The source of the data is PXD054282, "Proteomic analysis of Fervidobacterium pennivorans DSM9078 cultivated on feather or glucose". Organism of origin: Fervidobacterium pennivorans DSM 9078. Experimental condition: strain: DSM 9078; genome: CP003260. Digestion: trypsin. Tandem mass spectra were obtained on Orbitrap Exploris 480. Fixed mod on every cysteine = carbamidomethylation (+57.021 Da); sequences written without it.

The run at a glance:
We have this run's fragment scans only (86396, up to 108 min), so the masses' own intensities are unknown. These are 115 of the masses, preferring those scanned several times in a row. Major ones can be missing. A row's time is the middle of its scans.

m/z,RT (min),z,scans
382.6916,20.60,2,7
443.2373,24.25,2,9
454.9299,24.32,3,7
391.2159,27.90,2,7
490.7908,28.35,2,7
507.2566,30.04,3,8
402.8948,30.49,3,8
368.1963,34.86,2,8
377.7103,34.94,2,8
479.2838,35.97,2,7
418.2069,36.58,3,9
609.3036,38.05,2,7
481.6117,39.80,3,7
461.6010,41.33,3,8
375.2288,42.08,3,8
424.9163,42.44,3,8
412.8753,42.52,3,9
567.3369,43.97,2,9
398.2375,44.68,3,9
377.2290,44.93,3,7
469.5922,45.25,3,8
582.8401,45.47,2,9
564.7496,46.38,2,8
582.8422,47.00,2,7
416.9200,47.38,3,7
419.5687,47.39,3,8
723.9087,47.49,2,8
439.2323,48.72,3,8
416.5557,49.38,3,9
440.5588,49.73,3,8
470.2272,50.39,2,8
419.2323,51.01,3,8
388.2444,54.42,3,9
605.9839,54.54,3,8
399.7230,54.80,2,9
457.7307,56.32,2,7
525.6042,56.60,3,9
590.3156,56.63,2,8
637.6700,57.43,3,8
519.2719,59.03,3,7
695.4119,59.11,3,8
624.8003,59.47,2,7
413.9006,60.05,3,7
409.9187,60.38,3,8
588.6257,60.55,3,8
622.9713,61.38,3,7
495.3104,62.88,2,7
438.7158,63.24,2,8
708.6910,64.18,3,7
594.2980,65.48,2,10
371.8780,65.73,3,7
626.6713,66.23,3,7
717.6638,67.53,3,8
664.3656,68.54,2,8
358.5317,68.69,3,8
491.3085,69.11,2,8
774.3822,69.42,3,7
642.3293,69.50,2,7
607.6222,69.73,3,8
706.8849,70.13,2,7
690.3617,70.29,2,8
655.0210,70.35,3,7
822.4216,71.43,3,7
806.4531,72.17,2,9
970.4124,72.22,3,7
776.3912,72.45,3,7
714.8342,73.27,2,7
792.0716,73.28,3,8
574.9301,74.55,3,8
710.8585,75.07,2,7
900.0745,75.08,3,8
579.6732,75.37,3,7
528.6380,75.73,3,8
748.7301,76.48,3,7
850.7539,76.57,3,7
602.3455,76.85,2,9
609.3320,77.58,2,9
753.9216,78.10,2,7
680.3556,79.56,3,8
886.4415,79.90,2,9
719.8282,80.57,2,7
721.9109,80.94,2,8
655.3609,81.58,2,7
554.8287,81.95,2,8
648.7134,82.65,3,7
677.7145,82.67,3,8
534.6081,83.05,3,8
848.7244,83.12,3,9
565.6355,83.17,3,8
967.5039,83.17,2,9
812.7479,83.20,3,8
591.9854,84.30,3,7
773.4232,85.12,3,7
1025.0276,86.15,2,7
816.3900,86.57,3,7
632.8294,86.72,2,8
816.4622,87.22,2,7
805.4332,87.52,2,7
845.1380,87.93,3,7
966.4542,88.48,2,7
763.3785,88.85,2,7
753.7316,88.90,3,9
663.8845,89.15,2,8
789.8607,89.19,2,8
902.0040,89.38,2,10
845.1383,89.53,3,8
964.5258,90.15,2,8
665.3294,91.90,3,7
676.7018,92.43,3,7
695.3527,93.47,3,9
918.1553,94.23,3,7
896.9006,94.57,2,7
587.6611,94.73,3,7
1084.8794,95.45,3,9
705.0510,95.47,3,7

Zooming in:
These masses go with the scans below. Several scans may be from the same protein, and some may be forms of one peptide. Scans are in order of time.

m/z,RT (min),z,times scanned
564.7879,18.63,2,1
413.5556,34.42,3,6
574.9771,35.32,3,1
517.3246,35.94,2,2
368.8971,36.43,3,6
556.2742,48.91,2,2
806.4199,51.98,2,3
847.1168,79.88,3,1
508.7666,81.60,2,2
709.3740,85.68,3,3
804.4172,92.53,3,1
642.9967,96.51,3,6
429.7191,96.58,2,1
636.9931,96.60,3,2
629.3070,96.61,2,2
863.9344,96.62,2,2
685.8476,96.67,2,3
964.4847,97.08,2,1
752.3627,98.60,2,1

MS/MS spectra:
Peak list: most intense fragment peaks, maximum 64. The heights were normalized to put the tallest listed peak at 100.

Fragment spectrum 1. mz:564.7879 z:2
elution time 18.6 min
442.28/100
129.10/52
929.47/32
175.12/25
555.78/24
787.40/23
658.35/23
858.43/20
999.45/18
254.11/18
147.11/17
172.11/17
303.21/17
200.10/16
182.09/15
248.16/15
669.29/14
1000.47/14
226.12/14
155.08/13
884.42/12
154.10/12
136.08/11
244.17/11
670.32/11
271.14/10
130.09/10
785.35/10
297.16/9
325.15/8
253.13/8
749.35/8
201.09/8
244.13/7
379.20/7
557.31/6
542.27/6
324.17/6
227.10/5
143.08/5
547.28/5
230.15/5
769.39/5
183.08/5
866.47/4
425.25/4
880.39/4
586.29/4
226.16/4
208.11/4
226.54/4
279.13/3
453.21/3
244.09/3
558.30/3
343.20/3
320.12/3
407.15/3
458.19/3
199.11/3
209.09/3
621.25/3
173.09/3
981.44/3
Interpretation: QAAAETDPAVR (very high)
Assignments:
* 143.08 = internal AA
* 172.11 = a2
* 173.09 = internal AE-CO
* 175.12 = y1
* 182.09 = b2-H2O
* 183.08 = b2-NH3
* 200.10 = b2
* 201.09 = internal AE
* 253.13 = b3-H2O
* 254.11 = b3-NH3
* 271.14 = b3
* 324.17 = b4-H2O
* 325.15 = b4-NH3
* 425.25 = y4-NH3
* 442.28 = y4
* 453.21 = b5-H2O
* 555.78 = precursor-H2O 2+
* 557.31 = y5
* 658.35 = y6
* 669.29 = b7-H2O
* 769.39 = y7-H2O
* 787.40 = y7
* 858.43 = y8
* 929.47 = y9

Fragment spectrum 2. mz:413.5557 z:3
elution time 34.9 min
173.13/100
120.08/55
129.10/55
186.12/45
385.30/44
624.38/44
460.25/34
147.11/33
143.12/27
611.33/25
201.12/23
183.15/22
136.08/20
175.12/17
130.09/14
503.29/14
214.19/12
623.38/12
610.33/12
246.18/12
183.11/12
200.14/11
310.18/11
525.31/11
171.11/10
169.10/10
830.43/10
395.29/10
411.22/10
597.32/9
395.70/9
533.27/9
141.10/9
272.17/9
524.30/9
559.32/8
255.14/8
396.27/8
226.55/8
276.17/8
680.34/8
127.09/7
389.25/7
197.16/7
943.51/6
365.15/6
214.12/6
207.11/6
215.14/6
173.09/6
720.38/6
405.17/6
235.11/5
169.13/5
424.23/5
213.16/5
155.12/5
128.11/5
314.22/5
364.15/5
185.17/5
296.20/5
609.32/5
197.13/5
Interpretation: KFQEFVSTPR (very high)
Assignments:
* 120.08 = imm F
* 175.12 = y1
* 255.14 = y2-NH3
* 272.17 = y2
* 276.17 = b2
* 460.25 = y4
* 533.27 = b4
* 559.32 = y5
* 680.34 = b5

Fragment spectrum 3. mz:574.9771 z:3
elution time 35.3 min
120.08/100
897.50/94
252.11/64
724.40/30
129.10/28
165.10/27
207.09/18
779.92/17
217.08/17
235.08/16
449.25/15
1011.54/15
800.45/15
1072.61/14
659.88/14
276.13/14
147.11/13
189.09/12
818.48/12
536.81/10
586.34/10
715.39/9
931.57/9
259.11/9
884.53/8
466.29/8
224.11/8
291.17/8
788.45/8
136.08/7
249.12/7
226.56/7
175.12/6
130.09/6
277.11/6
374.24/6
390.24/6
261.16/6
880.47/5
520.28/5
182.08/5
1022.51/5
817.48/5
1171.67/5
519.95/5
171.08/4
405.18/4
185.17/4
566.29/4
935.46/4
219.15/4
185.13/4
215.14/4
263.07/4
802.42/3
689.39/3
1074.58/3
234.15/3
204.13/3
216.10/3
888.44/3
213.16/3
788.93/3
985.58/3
Interpretation: FQEFVSTPRKELGGK (very high)
Assignments:
* 120.08 = imm F
* 129.10 = y1-H2O
* 130.09 = y1-NH3
* 147.11 = y1
* 204.13 = y2
* 259.11 = b2-NH3
* 261.16 = y3
* 276.13 = b2
* 374.24 = y4
* 405.18 = b3
* 536.81 = y10 2+
* 586.34 = y11 2+
* 659.88 = y12 2+
* 715.39 = y13-H2O 2+
* 724.40 = y13 2+
* 884.53 = y8
* 985.58 = y9
* 1072.61 = y10
* 1171.67 = y11

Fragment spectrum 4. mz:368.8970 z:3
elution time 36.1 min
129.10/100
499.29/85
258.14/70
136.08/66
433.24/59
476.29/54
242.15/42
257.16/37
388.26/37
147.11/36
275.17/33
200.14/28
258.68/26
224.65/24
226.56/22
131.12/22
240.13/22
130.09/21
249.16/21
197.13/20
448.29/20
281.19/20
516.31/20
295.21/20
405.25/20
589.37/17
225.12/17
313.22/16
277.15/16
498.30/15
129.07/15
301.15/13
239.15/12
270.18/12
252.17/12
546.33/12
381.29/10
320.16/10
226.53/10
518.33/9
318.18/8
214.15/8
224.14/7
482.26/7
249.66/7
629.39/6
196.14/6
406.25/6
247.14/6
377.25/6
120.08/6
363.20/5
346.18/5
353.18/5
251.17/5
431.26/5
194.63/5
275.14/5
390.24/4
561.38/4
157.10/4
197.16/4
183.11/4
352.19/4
Interpretation: AKLYLQIQK (very high)
Assignments:
* 129.10 = y1-H2O
* 130.09 = y1-NH3
* 136.08 = imm Y
* 147.11 = y1
* 183.11 = b2-NH3
* 194.63 = y3 2+
* 200.14 = b2
* 214.15 = internal LQ-CO
* 242.15 = internal LQ
* 249.16 = internal LY-CO
* 257.16 = y2-H2O
* 258.14 = y2-NH3
* 275.17 = y2
* 277.15 = internal LY
* 295.21 = b3-H2O
* 313.22 = b3
* 388.26 = y3
* 390.24 = internal LYL
* 448.29 = a4
* 476.29 = b4
* 498.30 = y4-H2O
* 499.29 = y4-NH3
* 516.31 = y4
* 518.33 = internal KLYL
* 561.38 = a5
* 589.37 = b5
* 629.39 = y5

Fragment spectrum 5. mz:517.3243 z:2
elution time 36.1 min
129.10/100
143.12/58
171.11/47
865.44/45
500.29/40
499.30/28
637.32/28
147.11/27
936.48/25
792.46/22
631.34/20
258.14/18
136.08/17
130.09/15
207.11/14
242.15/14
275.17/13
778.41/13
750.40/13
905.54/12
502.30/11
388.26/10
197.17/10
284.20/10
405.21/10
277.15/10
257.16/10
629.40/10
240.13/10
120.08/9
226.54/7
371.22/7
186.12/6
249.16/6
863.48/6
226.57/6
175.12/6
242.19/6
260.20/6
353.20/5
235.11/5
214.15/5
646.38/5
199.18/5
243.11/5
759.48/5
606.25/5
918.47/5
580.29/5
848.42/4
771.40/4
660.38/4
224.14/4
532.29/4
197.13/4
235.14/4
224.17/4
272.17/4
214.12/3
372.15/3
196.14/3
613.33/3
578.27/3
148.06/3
Compared with scan 4, the neutral mass is about 71.04 Da lighter. Recurring here: that scan's y1, y2, y3 and y5. Shifted by that mass: scan 4's b3 to 242.19 (b2 here).
Interpretation: KLYLQIQK (very high)
Assignments:
* 129.10 = y1-H2O
* 130.09 = y1-NH3
* 136.08 = imm Y
* 147.11 = y1
* 224.17 = b2-H2O
* 242.19 = b2
* 257.16 = y2-H2O
* 258.14 = y2-NH3
* 275.17 = y2
* 388.26 = y3
* 629.40 = y5
* 759.48 = b6
* 792.46 = y6
* 905.54 = y7

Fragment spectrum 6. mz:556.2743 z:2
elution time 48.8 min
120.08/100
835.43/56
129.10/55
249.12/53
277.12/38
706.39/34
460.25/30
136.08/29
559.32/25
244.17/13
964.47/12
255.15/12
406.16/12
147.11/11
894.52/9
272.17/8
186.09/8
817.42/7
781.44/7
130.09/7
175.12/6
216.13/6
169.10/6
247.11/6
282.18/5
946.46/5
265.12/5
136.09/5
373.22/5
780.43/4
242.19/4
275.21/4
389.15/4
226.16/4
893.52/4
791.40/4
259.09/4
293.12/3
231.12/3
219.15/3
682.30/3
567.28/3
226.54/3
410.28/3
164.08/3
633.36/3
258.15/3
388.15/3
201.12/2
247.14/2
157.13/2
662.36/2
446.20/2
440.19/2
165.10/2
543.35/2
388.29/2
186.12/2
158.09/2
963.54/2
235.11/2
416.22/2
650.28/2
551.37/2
Compared with scan 2, this peptide measures about 127.11 Da lighter. Shared peaks include that scan's y1, y2, y4 and y5. Shifted by that mass: scan 2's b4 to 406.16 (b3 here).
Interpretation: FQ[Deamidated]EFVSTPR (very high)
Assignments:
* 120.08 = imm F
* 158.09 = y1-NH3
* 175.12 = y1
* 219.15 = internal FV-CO
* 247.14 = internal FV
* 249.12 = a2
* 255.15 = y2-NH3
* 259.09 = internal Q[Deamidated]E
* 272.17 = y2
* 277.12 = b2
* 373.22 = y3
* 388.15 = b3-H2O
* 406.16 = b3
* 460.25 = y4
* 559.32 = y5
* 706.39 = y6
* 817.42 = y7-H2O
* 835.43 = y7
* 946.46 = y8-H2O
* 964.47 = y8

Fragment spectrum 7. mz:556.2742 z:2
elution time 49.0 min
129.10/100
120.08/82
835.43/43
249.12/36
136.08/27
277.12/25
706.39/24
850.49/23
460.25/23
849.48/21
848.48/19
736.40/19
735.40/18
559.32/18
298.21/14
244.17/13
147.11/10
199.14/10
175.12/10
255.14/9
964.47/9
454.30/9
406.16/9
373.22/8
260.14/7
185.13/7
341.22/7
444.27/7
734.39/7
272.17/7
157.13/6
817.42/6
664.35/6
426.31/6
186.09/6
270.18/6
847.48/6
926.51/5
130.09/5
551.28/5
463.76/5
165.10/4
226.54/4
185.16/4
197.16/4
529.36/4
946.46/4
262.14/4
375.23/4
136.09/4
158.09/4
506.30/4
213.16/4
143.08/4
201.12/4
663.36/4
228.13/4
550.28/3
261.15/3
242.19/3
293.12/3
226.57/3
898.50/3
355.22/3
Same precursor as scan 6 and at about the same time. Shared peaks include that scan's y1, y2, y3, y4, y5, y6, y7 and y8.
Interpretation: FQ[Deamidated]EFVSTPR (very high)
Assignments:
* 120.08 = imm F
* 158.09 = y1-NH3
* 175.12 = y1
* 249.12 = a2
* 255.14 = y2-NH3
* 272.17 = y2
* 277.12 = b2
* 373.22 = y3
* 406.16 = b3
* 460.25 = y4
* 559.32 = y5
* 706.39 = y6
* 817.42 = y7-H2O
* 835.43 = y7
* 946.46 = y8-H2O
* 964.47 = y8

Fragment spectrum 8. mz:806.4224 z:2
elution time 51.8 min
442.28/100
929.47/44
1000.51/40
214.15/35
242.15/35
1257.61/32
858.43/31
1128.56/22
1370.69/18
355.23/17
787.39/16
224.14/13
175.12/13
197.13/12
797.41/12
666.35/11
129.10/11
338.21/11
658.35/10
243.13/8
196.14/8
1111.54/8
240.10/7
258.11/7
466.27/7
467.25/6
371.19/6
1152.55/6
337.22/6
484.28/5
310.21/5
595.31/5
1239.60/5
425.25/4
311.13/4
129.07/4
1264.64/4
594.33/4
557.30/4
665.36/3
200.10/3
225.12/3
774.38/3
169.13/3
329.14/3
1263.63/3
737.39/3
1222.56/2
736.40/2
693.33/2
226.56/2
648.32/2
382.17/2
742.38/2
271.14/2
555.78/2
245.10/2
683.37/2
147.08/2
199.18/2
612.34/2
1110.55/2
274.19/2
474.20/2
Against scan 1, the neutral mass is about 483.27 Da heavier. The peaks in common include that scan's y1, y4, y5, y6, y7, y8 and y9. Shifted by that mass: scan 1's b2 to 683.37 (b6 here).
Interpretation: QLIEQAAAETDPAVR (very high)
Assignments:
* 175.12 = y1
* 200.10 = internal QA
* 214.15 = a2
* 224.14 = b2-H2O
* 225.12 = b2-NH3
* 240.10 = internal EQ-H2O
* 242.15 = b2
* 258.11 = internal EQ
* 271.14 = internal QAA
* 274.19 = y2
* 311.13 = internal EQA-H2O
* 329.14 = internal EQA
* 337.22 = b3-H2O
* 338.21 = b3-NH3
* 355.23 = b3
* 371.19 = internal IEQ
* 425.25 = y4-NH3
* 442.28 = y4
* 466.27 = b4-H2O
* 467.25 = b4-NH3
* 484.28 = b4
* 555.78 = y11-H2O 2+
* 557.30 = y5
* 594.33 = b5-H2O
* 595.31 = b5-NH3
* 612.34 = b5
* 658.35 = y6
* 665.36 = b6-H2O
* 666.35 = b6-NH3
* 683.37 = b6
* 736.40 = b7-H2O
* 787.39 = y7
* 797.41 = precursor-H2O 2+
* 858.43 = y8
* 929.47 = y9
* 1000.51 = y10
* 1110.55 = y11-H2O
* 1111.54 = y11-NH3
* 1128.56 = y11
* 1152.55 = b11-H2O
* 1239.60 = y12-H2O
* 1257.61 = y12
* 1370.69 = y13

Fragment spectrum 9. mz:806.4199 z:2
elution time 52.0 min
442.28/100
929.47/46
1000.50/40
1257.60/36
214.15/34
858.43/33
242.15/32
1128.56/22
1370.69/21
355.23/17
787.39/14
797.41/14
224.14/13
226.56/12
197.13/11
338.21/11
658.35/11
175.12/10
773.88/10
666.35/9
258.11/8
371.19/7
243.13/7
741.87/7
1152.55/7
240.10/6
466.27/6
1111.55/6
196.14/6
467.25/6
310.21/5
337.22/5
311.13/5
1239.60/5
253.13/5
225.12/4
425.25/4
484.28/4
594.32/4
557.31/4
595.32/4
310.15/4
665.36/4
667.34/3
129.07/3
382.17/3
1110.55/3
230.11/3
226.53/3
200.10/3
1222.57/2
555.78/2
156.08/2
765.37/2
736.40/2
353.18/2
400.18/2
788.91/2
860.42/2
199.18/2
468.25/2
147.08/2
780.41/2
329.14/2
The same precursor as scan 8 and at about the same time. The peaks in common include scan 8's y6, y7, y8, y9, y10, y11, y12 and y13.
Interpretation: QLIEQAAAETDPAVR (very high)
Assignments:
* 175.12 = y1
* 200.10 = internal QA
* 214.15 = a2
* 224.14 = b2-H2O
* 225.12 = b2-NH3
* 230.11 = internal EQ-CO
* 240.10 = internal EQ-H2O
* 242.15 = b2
* 258.11 = internal EQ
* 311.13 = internal EQA-H2O
* 329.14 = internal EQA
* 337.22 = b3-H2O
* 338.21 = b3-NH3
* 355.23 = b3
* 371.19 = internal IEQ
* 400.18 = internal EQAA
* 425.25 = y4-NH3
* 442.28 = y4
* 466.27 = b4-H2O
* 467.25 = b4-NH3
* 484.28 = b4
* 555.78 = y11-H2O 2+
* 557.31 = y5
* 594.32 = b5-H2O
* 658.35 = y6
* 665.36 = b6-H2O
* 666.35 = b6-NH3
* 736.40 = b7-H2O
* 787.39 = y7
* 797.41 = precursor-H2O 2+
* 858.43 = y8
* 929.47 = y9
* 1000.50 = y10
* 1110.55 = y11-H2O
* 1128.56 = y11
* 1152.55 = b11-H2O
* 1239.60 = y12-H2O
* 1257.60 = y12
* 1370.69 = y13

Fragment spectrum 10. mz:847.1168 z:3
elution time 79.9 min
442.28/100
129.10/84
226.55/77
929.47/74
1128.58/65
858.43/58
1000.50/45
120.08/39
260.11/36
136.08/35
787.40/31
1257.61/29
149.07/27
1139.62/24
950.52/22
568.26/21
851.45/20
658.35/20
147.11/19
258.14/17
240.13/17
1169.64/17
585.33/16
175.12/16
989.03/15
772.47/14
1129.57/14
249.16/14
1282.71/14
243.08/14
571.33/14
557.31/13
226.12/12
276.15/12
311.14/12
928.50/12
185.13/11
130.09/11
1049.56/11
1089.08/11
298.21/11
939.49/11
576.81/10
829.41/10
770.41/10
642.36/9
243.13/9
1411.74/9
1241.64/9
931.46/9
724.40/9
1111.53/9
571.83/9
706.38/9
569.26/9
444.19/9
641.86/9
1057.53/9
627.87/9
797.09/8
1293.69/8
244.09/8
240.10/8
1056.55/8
Against scan 8, the neutral mass is about 927.50 Da heavier. Shared peaks include scan 8's y5, y6, y7, y8, y9, y10, y11 and y12. Moved by the same mass: that scan's b2 to 1169.64 (b11 here), b3 to 1282.71 (b12 here).
Interpretation: KELGGKSLDQLIEQAAAETDPAVR (very high)
Assignments:
* 175.12 = y1
* 240.13 = b2-H2O
* 243.13 = internal EL
* 258.14 = b2
* 442.28 = y4
* 557.31 = y5
* 576.81 = b11-NH3 2+
* 585.33 = b11 2+
* 641.86 = b12 2+
* 642.36 = b12 2+ M+1
* 658.35 = y6
* 706.38 = b13 2+
* 770.41 = b14 2+
* 787.40 = y7
* 858.43 = y8
* 928.50 = b9
* 929.47 = y9
* 1000.50 = y10
* 1056.55 = b10
* 1111.53 = y11-NH3
* 1128.58 = y11
* 1169.64 = b11
* 1257.61 = y12
* 1282.71 = b12

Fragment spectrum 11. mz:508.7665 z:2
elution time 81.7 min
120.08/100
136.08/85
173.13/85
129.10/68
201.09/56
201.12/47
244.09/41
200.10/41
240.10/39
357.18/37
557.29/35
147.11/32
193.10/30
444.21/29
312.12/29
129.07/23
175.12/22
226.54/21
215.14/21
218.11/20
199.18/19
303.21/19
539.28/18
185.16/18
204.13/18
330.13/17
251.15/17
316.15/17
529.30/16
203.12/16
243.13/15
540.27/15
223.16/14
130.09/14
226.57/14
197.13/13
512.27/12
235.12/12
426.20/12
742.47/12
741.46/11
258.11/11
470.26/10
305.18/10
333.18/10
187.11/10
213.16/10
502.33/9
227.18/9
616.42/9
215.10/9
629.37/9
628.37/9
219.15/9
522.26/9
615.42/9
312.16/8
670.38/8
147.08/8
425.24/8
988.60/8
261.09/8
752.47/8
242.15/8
Interpretation: SLDQLIEQA (very high)
Assignments:
* 173.13 = a2
* 200.10 = y2-H2O
* 201.09 = y2-NH3
* 201.12 = b2
* 218.11 = y2
* 316.15 = b3
* 330.13 = y3-NH3
* 357.18 = internal LDQ
* 426.20 = b4-H2O
* 444.21 = b4
* 470.26 = internal LDQL
* 529.30 = a5
* 539.28 = b5-H2O
* 540.27 = b5-NH3
* 557.29 = b5
* 670.38 = b6

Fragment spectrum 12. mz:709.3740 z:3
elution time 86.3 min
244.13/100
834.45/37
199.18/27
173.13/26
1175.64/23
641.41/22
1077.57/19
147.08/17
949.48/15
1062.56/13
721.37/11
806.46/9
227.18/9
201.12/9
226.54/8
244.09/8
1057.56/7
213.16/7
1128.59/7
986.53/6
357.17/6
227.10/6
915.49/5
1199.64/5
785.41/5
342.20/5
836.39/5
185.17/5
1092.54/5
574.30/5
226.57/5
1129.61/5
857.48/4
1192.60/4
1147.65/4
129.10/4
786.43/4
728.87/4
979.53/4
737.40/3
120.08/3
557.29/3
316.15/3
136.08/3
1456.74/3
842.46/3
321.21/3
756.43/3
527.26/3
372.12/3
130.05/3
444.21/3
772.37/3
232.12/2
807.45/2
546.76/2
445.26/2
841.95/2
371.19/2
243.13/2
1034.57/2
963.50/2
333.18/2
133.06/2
Against scan 11, this peptide measures about 1109.58 Da heavier. The peaks in common include that scan's b2, b3, b4 and b5.
Interpretation: SLDQLIEQAAAETDPAVRAK (very high)
Assignments:
* 129.10 = y1-H2O
* 173.13 = a2
* 201.12 = b2
* 316.15 = b3
* 321.21 = y6 2+
* 371.19 = internal IEQ
* 444.21 = b4
* 557.29 = b5
* 641.41 = y6
* 728.87 = y14 2+
* 756.43 = y7
* 785.41 = y15 2+
* 841.95 = y16 2+
* 842.46 = y16 2+ M+1
* 857.48 = y8
* 963.50 = y18 2+
* 986.53 = y9
* 1057.56 = y10
* 1128.59 = y11
* 1199.64 = y12
* 1456.74 = y14

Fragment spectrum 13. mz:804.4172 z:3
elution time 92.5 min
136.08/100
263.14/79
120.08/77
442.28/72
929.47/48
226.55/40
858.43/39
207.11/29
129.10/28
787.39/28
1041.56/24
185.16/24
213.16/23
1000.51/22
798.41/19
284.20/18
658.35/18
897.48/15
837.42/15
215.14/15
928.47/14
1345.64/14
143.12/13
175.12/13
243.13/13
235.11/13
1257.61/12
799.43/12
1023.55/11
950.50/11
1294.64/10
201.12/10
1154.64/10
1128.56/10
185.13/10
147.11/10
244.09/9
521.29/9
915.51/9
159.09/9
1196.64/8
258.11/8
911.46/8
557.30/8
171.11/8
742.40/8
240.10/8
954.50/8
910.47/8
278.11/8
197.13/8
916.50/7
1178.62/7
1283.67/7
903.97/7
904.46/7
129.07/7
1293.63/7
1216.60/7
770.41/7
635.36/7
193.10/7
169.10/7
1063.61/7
Compared with scan 10, the neutral mass is about 128.10 Da lighter. The peaks in common include scan 10's y5, y6, y7, y8, y9, y10, y11 and y12. Shifted by that mass, divided by the ion's charge: that scan's b10 to 928.47 (b9 here), b11 to 1041.56 (b10 here), b11 2+ to 521.29 (b10 2+ here).
Interpretation: ELGGKSLDQLIEQAAAETDPAVR (very high)
Assignments:
* 175.12 = y1
* 215.14 = a2
* 243.13 = b2
* 442.28 = y4
* 521.29 = b10 2+
* 557.30 = y5
* 658.35 = y6
* 742.40 = y14 2+
* 787.39 = y7
* 798.41 = precursor-H2O 3+
* 858.43 = y8
* 910.47 = b9-H2O
* 911.46 = b9-NH3
* 928.47 = b9
* 929.47 = y9
* 1000.51 = y10
* 1023.55 = b10-H2O
* 1041.56 = b10
* 1128.56 = y11
* 1154.64 = b11
* 1257.61 = y12
* 1283.67 = b12

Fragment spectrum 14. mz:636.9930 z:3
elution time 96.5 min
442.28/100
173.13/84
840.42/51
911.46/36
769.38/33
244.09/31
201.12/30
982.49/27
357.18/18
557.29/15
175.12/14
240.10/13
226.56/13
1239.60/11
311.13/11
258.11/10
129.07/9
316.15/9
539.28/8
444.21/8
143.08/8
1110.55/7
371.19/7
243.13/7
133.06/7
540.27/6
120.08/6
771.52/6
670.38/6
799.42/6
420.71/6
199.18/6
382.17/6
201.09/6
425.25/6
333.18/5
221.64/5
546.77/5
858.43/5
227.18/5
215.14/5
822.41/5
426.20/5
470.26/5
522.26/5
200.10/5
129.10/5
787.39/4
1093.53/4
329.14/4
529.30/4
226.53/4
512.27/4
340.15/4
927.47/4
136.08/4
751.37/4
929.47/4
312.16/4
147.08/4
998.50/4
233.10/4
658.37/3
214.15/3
Interpretation: unassigned

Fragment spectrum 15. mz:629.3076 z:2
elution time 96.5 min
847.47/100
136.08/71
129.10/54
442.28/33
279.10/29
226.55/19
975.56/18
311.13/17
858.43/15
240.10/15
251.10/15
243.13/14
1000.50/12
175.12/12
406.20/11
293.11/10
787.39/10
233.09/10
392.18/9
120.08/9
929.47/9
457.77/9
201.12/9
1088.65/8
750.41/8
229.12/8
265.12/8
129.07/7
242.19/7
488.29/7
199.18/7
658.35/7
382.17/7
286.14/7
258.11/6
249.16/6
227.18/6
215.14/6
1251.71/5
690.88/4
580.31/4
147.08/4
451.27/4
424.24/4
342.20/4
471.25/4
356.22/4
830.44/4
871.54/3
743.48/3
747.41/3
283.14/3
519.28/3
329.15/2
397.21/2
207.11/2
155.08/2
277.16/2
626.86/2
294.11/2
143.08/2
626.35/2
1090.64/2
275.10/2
Relative to scan 1, the neutral mass is about 129.04 Da heavier. Shared peaks include that scan's y1, y4, y6, y7, y8 and y9. Moved by the same mass: that scan's b2 to 329.15 (b3 here).
Interpretation: EQAAAETDPAVR (very high)
Assignments:
* 175.12 = y1
* 240.10 = b2-H2O
* 258.11 = b2
* 311.13 = b3-H2O
* 329.15 = b3
* 382.17 = b4-H2O
* 442.28 = y4
* 658.35 = y6
* 787.39 = y7
* 858.43 = y8
* 929.47 = y9
* 1000.50 = y10

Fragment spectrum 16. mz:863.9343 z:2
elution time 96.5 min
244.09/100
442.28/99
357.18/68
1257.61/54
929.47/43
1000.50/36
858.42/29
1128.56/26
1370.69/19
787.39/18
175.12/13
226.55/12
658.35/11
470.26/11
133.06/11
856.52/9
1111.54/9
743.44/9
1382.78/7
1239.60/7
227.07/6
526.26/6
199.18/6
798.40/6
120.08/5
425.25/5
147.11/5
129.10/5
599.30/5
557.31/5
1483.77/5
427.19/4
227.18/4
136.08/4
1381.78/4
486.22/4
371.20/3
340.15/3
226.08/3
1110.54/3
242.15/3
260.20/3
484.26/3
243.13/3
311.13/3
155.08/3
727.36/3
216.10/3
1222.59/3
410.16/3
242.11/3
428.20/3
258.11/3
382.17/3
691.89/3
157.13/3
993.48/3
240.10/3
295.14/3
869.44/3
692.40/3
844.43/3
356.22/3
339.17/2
Compared with scan 8, this peptide measures about 115.02 Da heavier. The peaks in common include scan 8's y6, y7, y8, y9, y10, y11, y12 and y13. Moved by the same mass: that scan's b2 to 357.18 (b3 here), b3 to 470.26 (b4 here), b4 to 599.30 (b5 here), b5 to 727.36 (b6 here), b6 to 798.40 (b7 here).
Interpretation: DQLIEQAAAETDPAVR (very high)
Assignments:
* 175.12 = y1
* 199.18 = internal LI-CO
* 216.10 = a2
* 226.08 = b2-H2O
* 227.07 = b2-NH3
* 227.18 = internal LI
* 240.10 = internal EQ-H2O
* 242.15 = internal QL
* 243.13 = internal IE
* 244.09 = b2
* 258.11 = internal EQ
* 339.17 = b3-H2O
* 340.15 = b3-NH3
* 357.18 = b3
* 371.20 = internal IEQ
* 425.25 = y4-NH3
* 442.28 = y4
* 470.26 = b4
* 557.31 = y5
* 599.30 = b5
* 658.35 = y6
* 727.36 = b6
* 787.39 = y7
* 798.40 = b7
* 858.42 = y8
* 869.44 = b8
* 929.47 = y9
* 1000.50 = y10
* 1111.54 = y11-NH3
* 1128.56 = y11
* 1239.60 = y12-H2O
* 1257.61 = y12
* 1370.69 = y13
* 1483.77 = y14

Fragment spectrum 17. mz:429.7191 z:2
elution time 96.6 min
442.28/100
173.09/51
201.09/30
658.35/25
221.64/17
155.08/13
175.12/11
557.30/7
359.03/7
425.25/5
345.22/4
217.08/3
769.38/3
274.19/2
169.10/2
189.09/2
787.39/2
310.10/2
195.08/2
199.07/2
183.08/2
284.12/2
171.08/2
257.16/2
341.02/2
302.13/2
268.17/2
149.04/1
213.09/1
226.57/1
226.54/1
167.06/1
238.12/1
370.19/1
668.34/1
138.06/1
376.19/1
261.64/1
Relative to scan 1, this peptide measures about 270.14 Da lighter. Shared peaks include scan 1's y1, y4, y5, y6 and y7.
Interpretation: AETDPAVR (very high)
Assignments:
* 169.10 = internal PA
* 173.09 = a2
* 175.12 = y1
* 183.08 = b2-H2O
* 189.09 = internal TD-CO
* 199.07 = internal TD-H2O
* 201.09 = b2
* 213.09 = internal DP
* 217.08 = internal TD
* 221.64 = y4 2+
* 257.16 = y2-NH3
* 268.17 = internal PAV
* 274.19 = y2
* 284.12 = b3-H2O
* 302.13 = b3
* 345.22 = y3
* 425.25 = y4-NH3
* 442.28 = y4
* 557.30 = y5
* 658.35 = y6
* 769.38 = y7-H2O
* 787.39 = y7

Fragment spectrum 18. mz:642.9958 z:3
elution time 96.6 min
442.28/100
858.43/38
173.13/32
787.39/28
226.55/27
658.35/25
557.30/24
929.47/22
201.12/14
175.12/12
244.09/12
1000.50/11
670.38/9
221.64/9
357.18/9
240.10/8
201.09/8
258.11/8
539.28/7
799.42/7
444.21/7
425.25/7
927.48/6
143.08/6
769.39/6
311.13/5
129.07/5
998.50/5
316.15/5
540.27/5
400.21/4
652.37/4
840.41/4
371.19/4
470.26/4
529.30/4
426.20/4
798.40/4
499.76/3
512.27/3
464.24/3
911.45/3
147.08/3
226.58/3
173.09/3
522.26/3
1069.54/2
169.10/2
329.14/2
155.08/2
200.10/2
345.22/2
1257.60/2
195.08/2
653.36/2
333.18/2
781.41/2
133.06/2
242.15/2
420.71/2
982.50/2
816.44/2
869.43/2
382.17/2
Against scan 12, the neutral mass is about 199.13 Da lighter. The peaks in common include that scan's b2, b3, b4 and b5. Shifted by that mass, divided by the ion's charge: that scan's y6 to 442.28 (y4 here), y6 2+ to 221.64 (y4 2+ here), y8 to 658.35 (y6 here), y9 to 787.39 (y7 here), y10 to 858.43 (y8 here).
Interpretation: SLDQLIEQAAAETDPAVR (very high)
Assignments:
* 143.08 = internal AA
* 169.10 = internal PA
* 173.09 = internal AE-CO
* 173.13 = a2
* 175.12 = y1
* 200.10 = internal QA
* 201.09 = internal AE
* 201.12 = b2
* 221.64 = y4 2+
* 240.10 = internal EQ-H2O
* 242.15 = internal QL
* 244.09 = internal DQ
* 258.11 = internal EQ
* 311.13 = internal EQA-H2O
* 316.15 = b3
* 329.14 = internal EQA
* 345.22 = y3
* 357.18 = internal LDQ
* 371.19 = internal IEQ
* 420.71 = y8-H2O 2+
* 425.25 = y4-NH3
* 426.20 = b4-H2O
* 442.28 = y4
* 444.21 = b4
* 470.26 = internal LDQL
* 529.30 = a5
* 539.28 = b5-H2O
* 540.27 = b5-NH3
* 557.30 = b5
* 652.37 = b6-H2O
* 658.35 = y6
* 670.38 = b6
* 769.39 = y7-H2O
* 781.41 = b7-H2O
* 787.39 = y7
* 799.42 = b7
* 840.41 = y8-H2O
* 858.43 = y8
* 911.45 = y9-H2O
* 927.48 = b8
* 929.47 = y9
* 982.50 = y10-H2O
* 1000.50 = y10
* 1069.54 = b10
* 1257.60 = y12

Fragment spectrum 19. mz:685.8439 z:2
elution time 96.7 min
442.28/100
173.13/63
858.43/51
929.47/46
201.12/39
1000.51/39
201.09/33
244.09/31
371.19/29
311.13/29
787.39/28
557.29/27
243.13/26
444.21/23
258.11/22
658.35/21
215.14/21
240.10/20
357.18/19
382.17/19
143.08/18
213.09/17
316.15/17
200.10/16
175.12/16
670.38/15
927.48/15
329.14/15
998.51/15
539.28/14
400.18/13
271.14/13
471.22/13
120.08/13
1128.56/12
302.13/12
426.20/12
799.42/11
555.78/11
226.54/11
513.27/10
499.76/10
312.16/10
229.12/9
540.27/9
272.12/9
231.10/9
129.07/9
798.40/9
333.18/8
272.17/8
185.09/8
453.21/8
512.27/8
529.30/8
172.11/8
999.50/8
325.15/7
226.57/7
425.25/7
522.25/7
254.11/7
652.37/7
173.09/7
Relative to scan 15, the neutral mass is about 113.07 Da heavier. Shared peaks include that scan's y1, y4, y6, y7, y8, y9 and y10.
Interpretation: IEQAAAETDPAVR (high)
Assignments:
* 175.12 = y1
* 215.14 = a2
* 243.13 = b2
* 254.11 = internal AAE-H2O
* 271.14 = internal QAA
* 272.12 = internal AAE
* 302.13 = internal AET
* 311.13 = internal EQA-H2O
* 329.14 = internal EQA
* 371.19 = b3
* 425.25 = y4-NH3
* 442.28 = y4
* 513.27 = b5
* 555.78 = y11-H2O 2+
* 658.35 = y6
* 787.39 = y7
* 858.43 = y8
* 929.47 = y9
* 1000.51 = y10
* 1128.56 = y11

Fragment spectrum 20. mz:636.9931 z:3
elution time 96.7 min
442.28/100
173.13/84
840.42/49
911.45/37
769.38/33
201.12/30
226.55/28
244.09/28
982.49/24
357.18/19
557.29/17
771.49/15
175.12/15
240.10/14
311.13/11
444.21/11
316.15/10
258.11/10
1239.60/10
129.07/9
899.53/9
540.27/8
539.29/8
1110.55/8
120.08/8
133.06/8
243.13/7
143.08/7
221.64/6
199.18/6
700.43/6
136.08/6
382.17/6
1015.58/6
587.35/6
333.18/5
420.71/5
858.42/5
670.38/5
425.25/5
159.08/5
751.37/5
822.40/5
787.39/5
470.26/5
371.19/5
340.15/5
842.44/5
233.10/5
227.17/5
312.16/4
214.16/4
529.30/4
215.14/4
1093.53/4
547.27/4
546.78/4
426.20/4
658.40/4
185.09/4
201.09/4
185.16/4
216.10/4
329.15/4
Interpretation: unknown

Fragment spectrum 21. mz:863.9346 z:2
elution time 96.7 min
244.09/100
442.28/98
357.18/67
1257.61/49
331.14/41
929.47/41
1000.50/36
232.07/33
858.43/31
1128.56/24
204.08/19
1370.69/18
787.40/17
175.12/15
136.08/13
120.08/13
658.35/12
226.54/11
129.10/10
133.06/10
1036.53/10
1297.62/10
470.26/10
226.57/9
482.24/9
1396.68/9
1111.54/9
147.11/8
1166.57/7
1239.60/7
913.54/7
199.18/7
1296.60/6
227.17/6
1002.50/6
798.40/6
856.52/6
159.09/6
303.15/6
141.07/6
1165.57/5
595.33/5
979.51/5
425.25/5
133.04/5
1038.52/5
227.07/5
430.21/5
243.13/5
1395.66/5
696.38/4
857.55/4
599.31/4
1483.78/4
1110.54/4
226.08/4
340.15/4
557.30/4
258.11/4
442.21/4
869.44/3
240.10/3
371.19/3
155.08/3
Same precursor as scan 16 and at about the same time. Recurring here: scan 16's y7, y8, y9, y10, y11, y12, y13 and y14.
Interpretation: DQLIEQAAAETDPAVR (very high)
Assignments:
* 175.12 = y1
* 199.18 = internal LI-CO
* 226.08 = b2-H2O
* 227.07 = b2-NH3
* 227.17 = internal LI
* 240.10 = internal EQ-H2O
* 243.13 = internal IE
* 244.09 = b2
* 258.11 = internal EQ
* 340.15 = b3-NH3
* 357.18 = b3
* 371.19 = internal IEQ
* 425.25 = y4-NH3
* 442.28 = y4
* 470.26 = b4
* 599.31 = b5
* 658.35 = y6
* 787.40 = y7
* 798.40 = b7
* 858.43 = y8
* 869.44 = b8
* 929.47 = y9
* 1000.50 = y10
* 1111.54 = y11-NH3
* 1128.56 = y11
* 1239.60 = y12-H2O
* 1257.61 = y12
* 1370.69 = y13
* 1483.78 = y14

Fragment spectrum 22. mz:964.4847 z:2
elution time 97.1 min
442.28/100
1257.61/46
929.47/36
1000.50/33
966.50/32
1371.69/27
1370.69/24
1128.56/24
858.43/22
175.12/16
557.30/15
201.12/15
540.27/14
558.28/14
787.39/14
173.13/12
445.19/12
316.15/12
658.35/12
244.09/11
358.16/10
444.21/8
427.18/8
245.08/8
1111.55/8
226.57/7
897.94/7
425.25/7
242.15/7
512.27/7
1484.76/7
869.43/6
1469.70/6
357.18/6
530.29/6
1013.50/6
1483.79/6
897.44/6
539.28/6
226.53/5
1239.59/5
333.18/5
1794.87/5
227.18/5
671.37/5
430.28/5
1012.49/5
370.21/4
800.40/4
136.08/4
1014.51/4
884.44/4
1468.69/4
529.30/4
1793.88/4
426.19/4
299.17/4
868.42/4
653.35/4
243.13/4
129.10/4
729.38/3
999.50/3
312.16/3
Compared with scan 18, this peptide measures about 0.99 Da heavier. The peaks in common include scan 18's y1, y4, y6, y7, y8, y9, y10 and y12. Moved by the same mass: scan 18's b4 to 445.19, b5 to 558.28, b6 to 671.37, b7 to 800.40.
Interpretation: SLDQ[Deamidated]LIEQAAAETDPAVR (high)
Assignments:
* 173.13 = a2
* 175.12 = y1
* 201.12 = b2
* 227.18 = internal LI
* 245.08 = internal DQ[Deamidated]
* 316.15 = b3
* 358.16 = internal LDQ[Deamidated]
* 425.25 = y4-NH3
* 427.18 = b4-H2O
* 442.28 = y4
* 445.19 = b4
* 540.27 = b5-H2O
* 558.28 = b5
* 653.35 = b6-H2O
* 658.35 = y6
* 671.37 = b6
* 787.39 = y7
* 800.40 = b7
* 858.43 = y8
* 929.47 = y9
* 999.50 = b9
* 1000.50 = y10
* 1111.55 = y11-NH3
* 1128.56 = y11
* 1239.59 = y12-H2O
* 1257.61 = y12
* 1370.69 = y13
* 1371.69 = y13 M+1
* 1468.69 = b14-H2O
* 1469.70 = b14-H2O M+1

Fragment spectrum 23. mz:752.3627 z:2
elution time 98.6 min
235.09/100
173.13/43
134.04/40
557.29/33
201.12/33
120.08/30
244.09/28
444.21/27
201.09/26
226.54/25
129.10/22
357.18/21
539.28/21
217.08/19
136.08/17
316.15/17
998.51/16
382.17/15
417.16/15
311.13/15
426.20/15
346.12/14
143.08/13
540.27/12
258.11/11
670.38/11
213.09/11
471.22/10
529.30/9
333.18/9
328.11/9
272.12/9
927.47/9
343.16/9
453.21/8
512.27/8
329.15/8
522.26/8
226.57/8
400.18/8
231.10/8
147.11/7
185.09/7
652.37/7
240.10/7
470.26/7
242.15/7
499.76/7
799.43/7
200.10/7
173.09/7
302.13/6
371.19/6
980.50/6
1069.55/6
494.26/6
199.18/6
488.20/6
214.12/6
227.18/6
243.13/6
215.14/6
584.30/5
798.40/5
Against scan 18, this peptide measures about 423.25 Da lighter. Shared peaks include that scan's b2, b3, b4, b5, b6, b8 and b10. Shifted by that mass: scan 18's y6 to 235.09 (y2 here).
Interpretation: SLDQLIEQAAAETD (very high)
Assignments:
* 134.04 = y1
* 143.08 = internal AA
* 173.09 = internal AE-CO
* 173.13 = a2
* 199.18 = internal LI-CO
* 200.10 = internal QA
* 201.09 = internal AE
* 201.12 = b2
* 213.09 = internal ET-H2O
* 214.12 = internal AAA
* 217.08 = y2-H2O
* 227.18 = internal LI
* 231.10 = internal ET
* 235.09 = y2
* 240.10 = internal EQ-H2O
* 242.15 = internal QL
* 244.09 = internal DQ
* 258.11 = internal EQ
* 272.12 = internal AAE
* 302.13 = internal AET
* 311.13 = internal EQA-H2O
* 316.15 = b3
* 329.15 = internal EQA
* 343.16 = internal AAAE
* 346.12 = y3-H2O
* 357.18 = internal LDQ
* 371.19 = internal IEQ
* 400.18 = internal EQAA
* 417.16 = y4-H2O
* 426.20 = b4-H2O
* 444.21 = b4
* 470.26 = internal LDQL
* 488.20 = y5-H2O
* 529.30 = a5
* 539.28 = b5-H2O
* 540.27 = b5-NH3
* 557.29 = b5
* 652.37 = b6-H2O
* 670.38 = b6
* 927.47 = b8
* 980.50 = b9-H2O
* 998.51 = b9
* 1069.55 = b10

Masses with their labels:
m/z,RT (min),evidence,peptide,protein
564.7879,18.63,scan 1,QAAAETDPAVR,"ABC-type dipeptide transport system, periplasmic component (H9UBI5)"
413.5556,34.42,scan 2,KFQEFVSTPR,"ABC-type dipeptide transport system, periplasmic component (H9UBI5)"
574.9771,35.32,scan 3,FQEFVSTPRKELGGK,"ABC-type dipeptide transport system, periplasmic component (H9UBI5)"
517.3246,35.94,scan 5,KLYLQIQK,"ABC-type dipeptide transport system, periplasmic component (H9UBI5)"
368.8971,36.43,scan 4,AKLYLQIQK,"ABC-type dipeptide transport system, periplasmic component (H9UBI5)"
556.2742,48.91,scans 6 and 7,FQ[Deamidated]EFVSTPR,"ABC-type dipeptide transport system, periplasmic component (H9UBI5)"
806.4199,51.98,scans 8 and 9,QLIEQAAAETDPAVR,"ABC-type dipeptide transport system, periplasmic component (H9UBI5)"
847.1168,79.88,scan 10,KELGGKSLDQLIEQAAAETDPAVR,"ABC-type dipeptide transport system, periplasmic component (H9UBI5)"
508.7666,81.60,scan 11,SLDQLIEQA,"ABC-type dipeptide transport system, periplasmic component (H9UBI5)"
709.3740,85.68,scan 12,SLDQLIEQAAAETDPAVRAK,"ABC-type dipeptide transport system, periplasmic component (H9UBI5)"
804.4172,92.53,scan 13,ELGGKSLDQLIEQAAAETDPAVR,"ABC-type dipeptide transport system, periplasmic component (H9UBI5)"
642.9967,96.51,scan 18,SLDQLIEQAAAETDPAVR,"ABC-type dipeptide transport system, periplasmic component (H9UBI5)"
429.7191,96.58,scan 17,AETDPAVR,"ABC-type dipeptide transport system, periplasmic component (H9UBI5)"
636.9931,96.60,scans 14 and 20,unknown,-
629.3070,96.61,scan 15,EQAAAETDPAVR,"ABC-type dipeptide transport system, periplasmic component (H9UBI5)"
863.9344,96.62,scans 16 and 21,DQLIEQAAAETDPAVR,"ABC-type dipeptide transport system, periplasmic component (H9UBI5)"
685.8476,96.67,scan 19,IEQAAAETDPAVR,"ABC-type dipeptide transport system, periplasmic component (H9UBI5)"
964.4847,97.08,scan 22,SLDQ[Deamidated]LIEQAAAETDPAVR,"ABC-type dipeptide transport system, periplasmic component (H9UBI5)"
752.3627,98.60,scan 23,SLDQLIEQAAAETD,"ABC-type dipeptide transport system, periplasmic component (H9UBI5)"

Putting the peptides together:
- Scans 1, 2, 3, 4, 5, 6, 7, 8, 9, 10, 11, 12, 13, 15, 16, 17, 18, 19, 21, 22 and 23: 17 peptides of ABC-type dipeptide transport system, periplasmic component (Ferpe_0761, H9UBI5). These scans cover residues 528-570 of its 615 residues.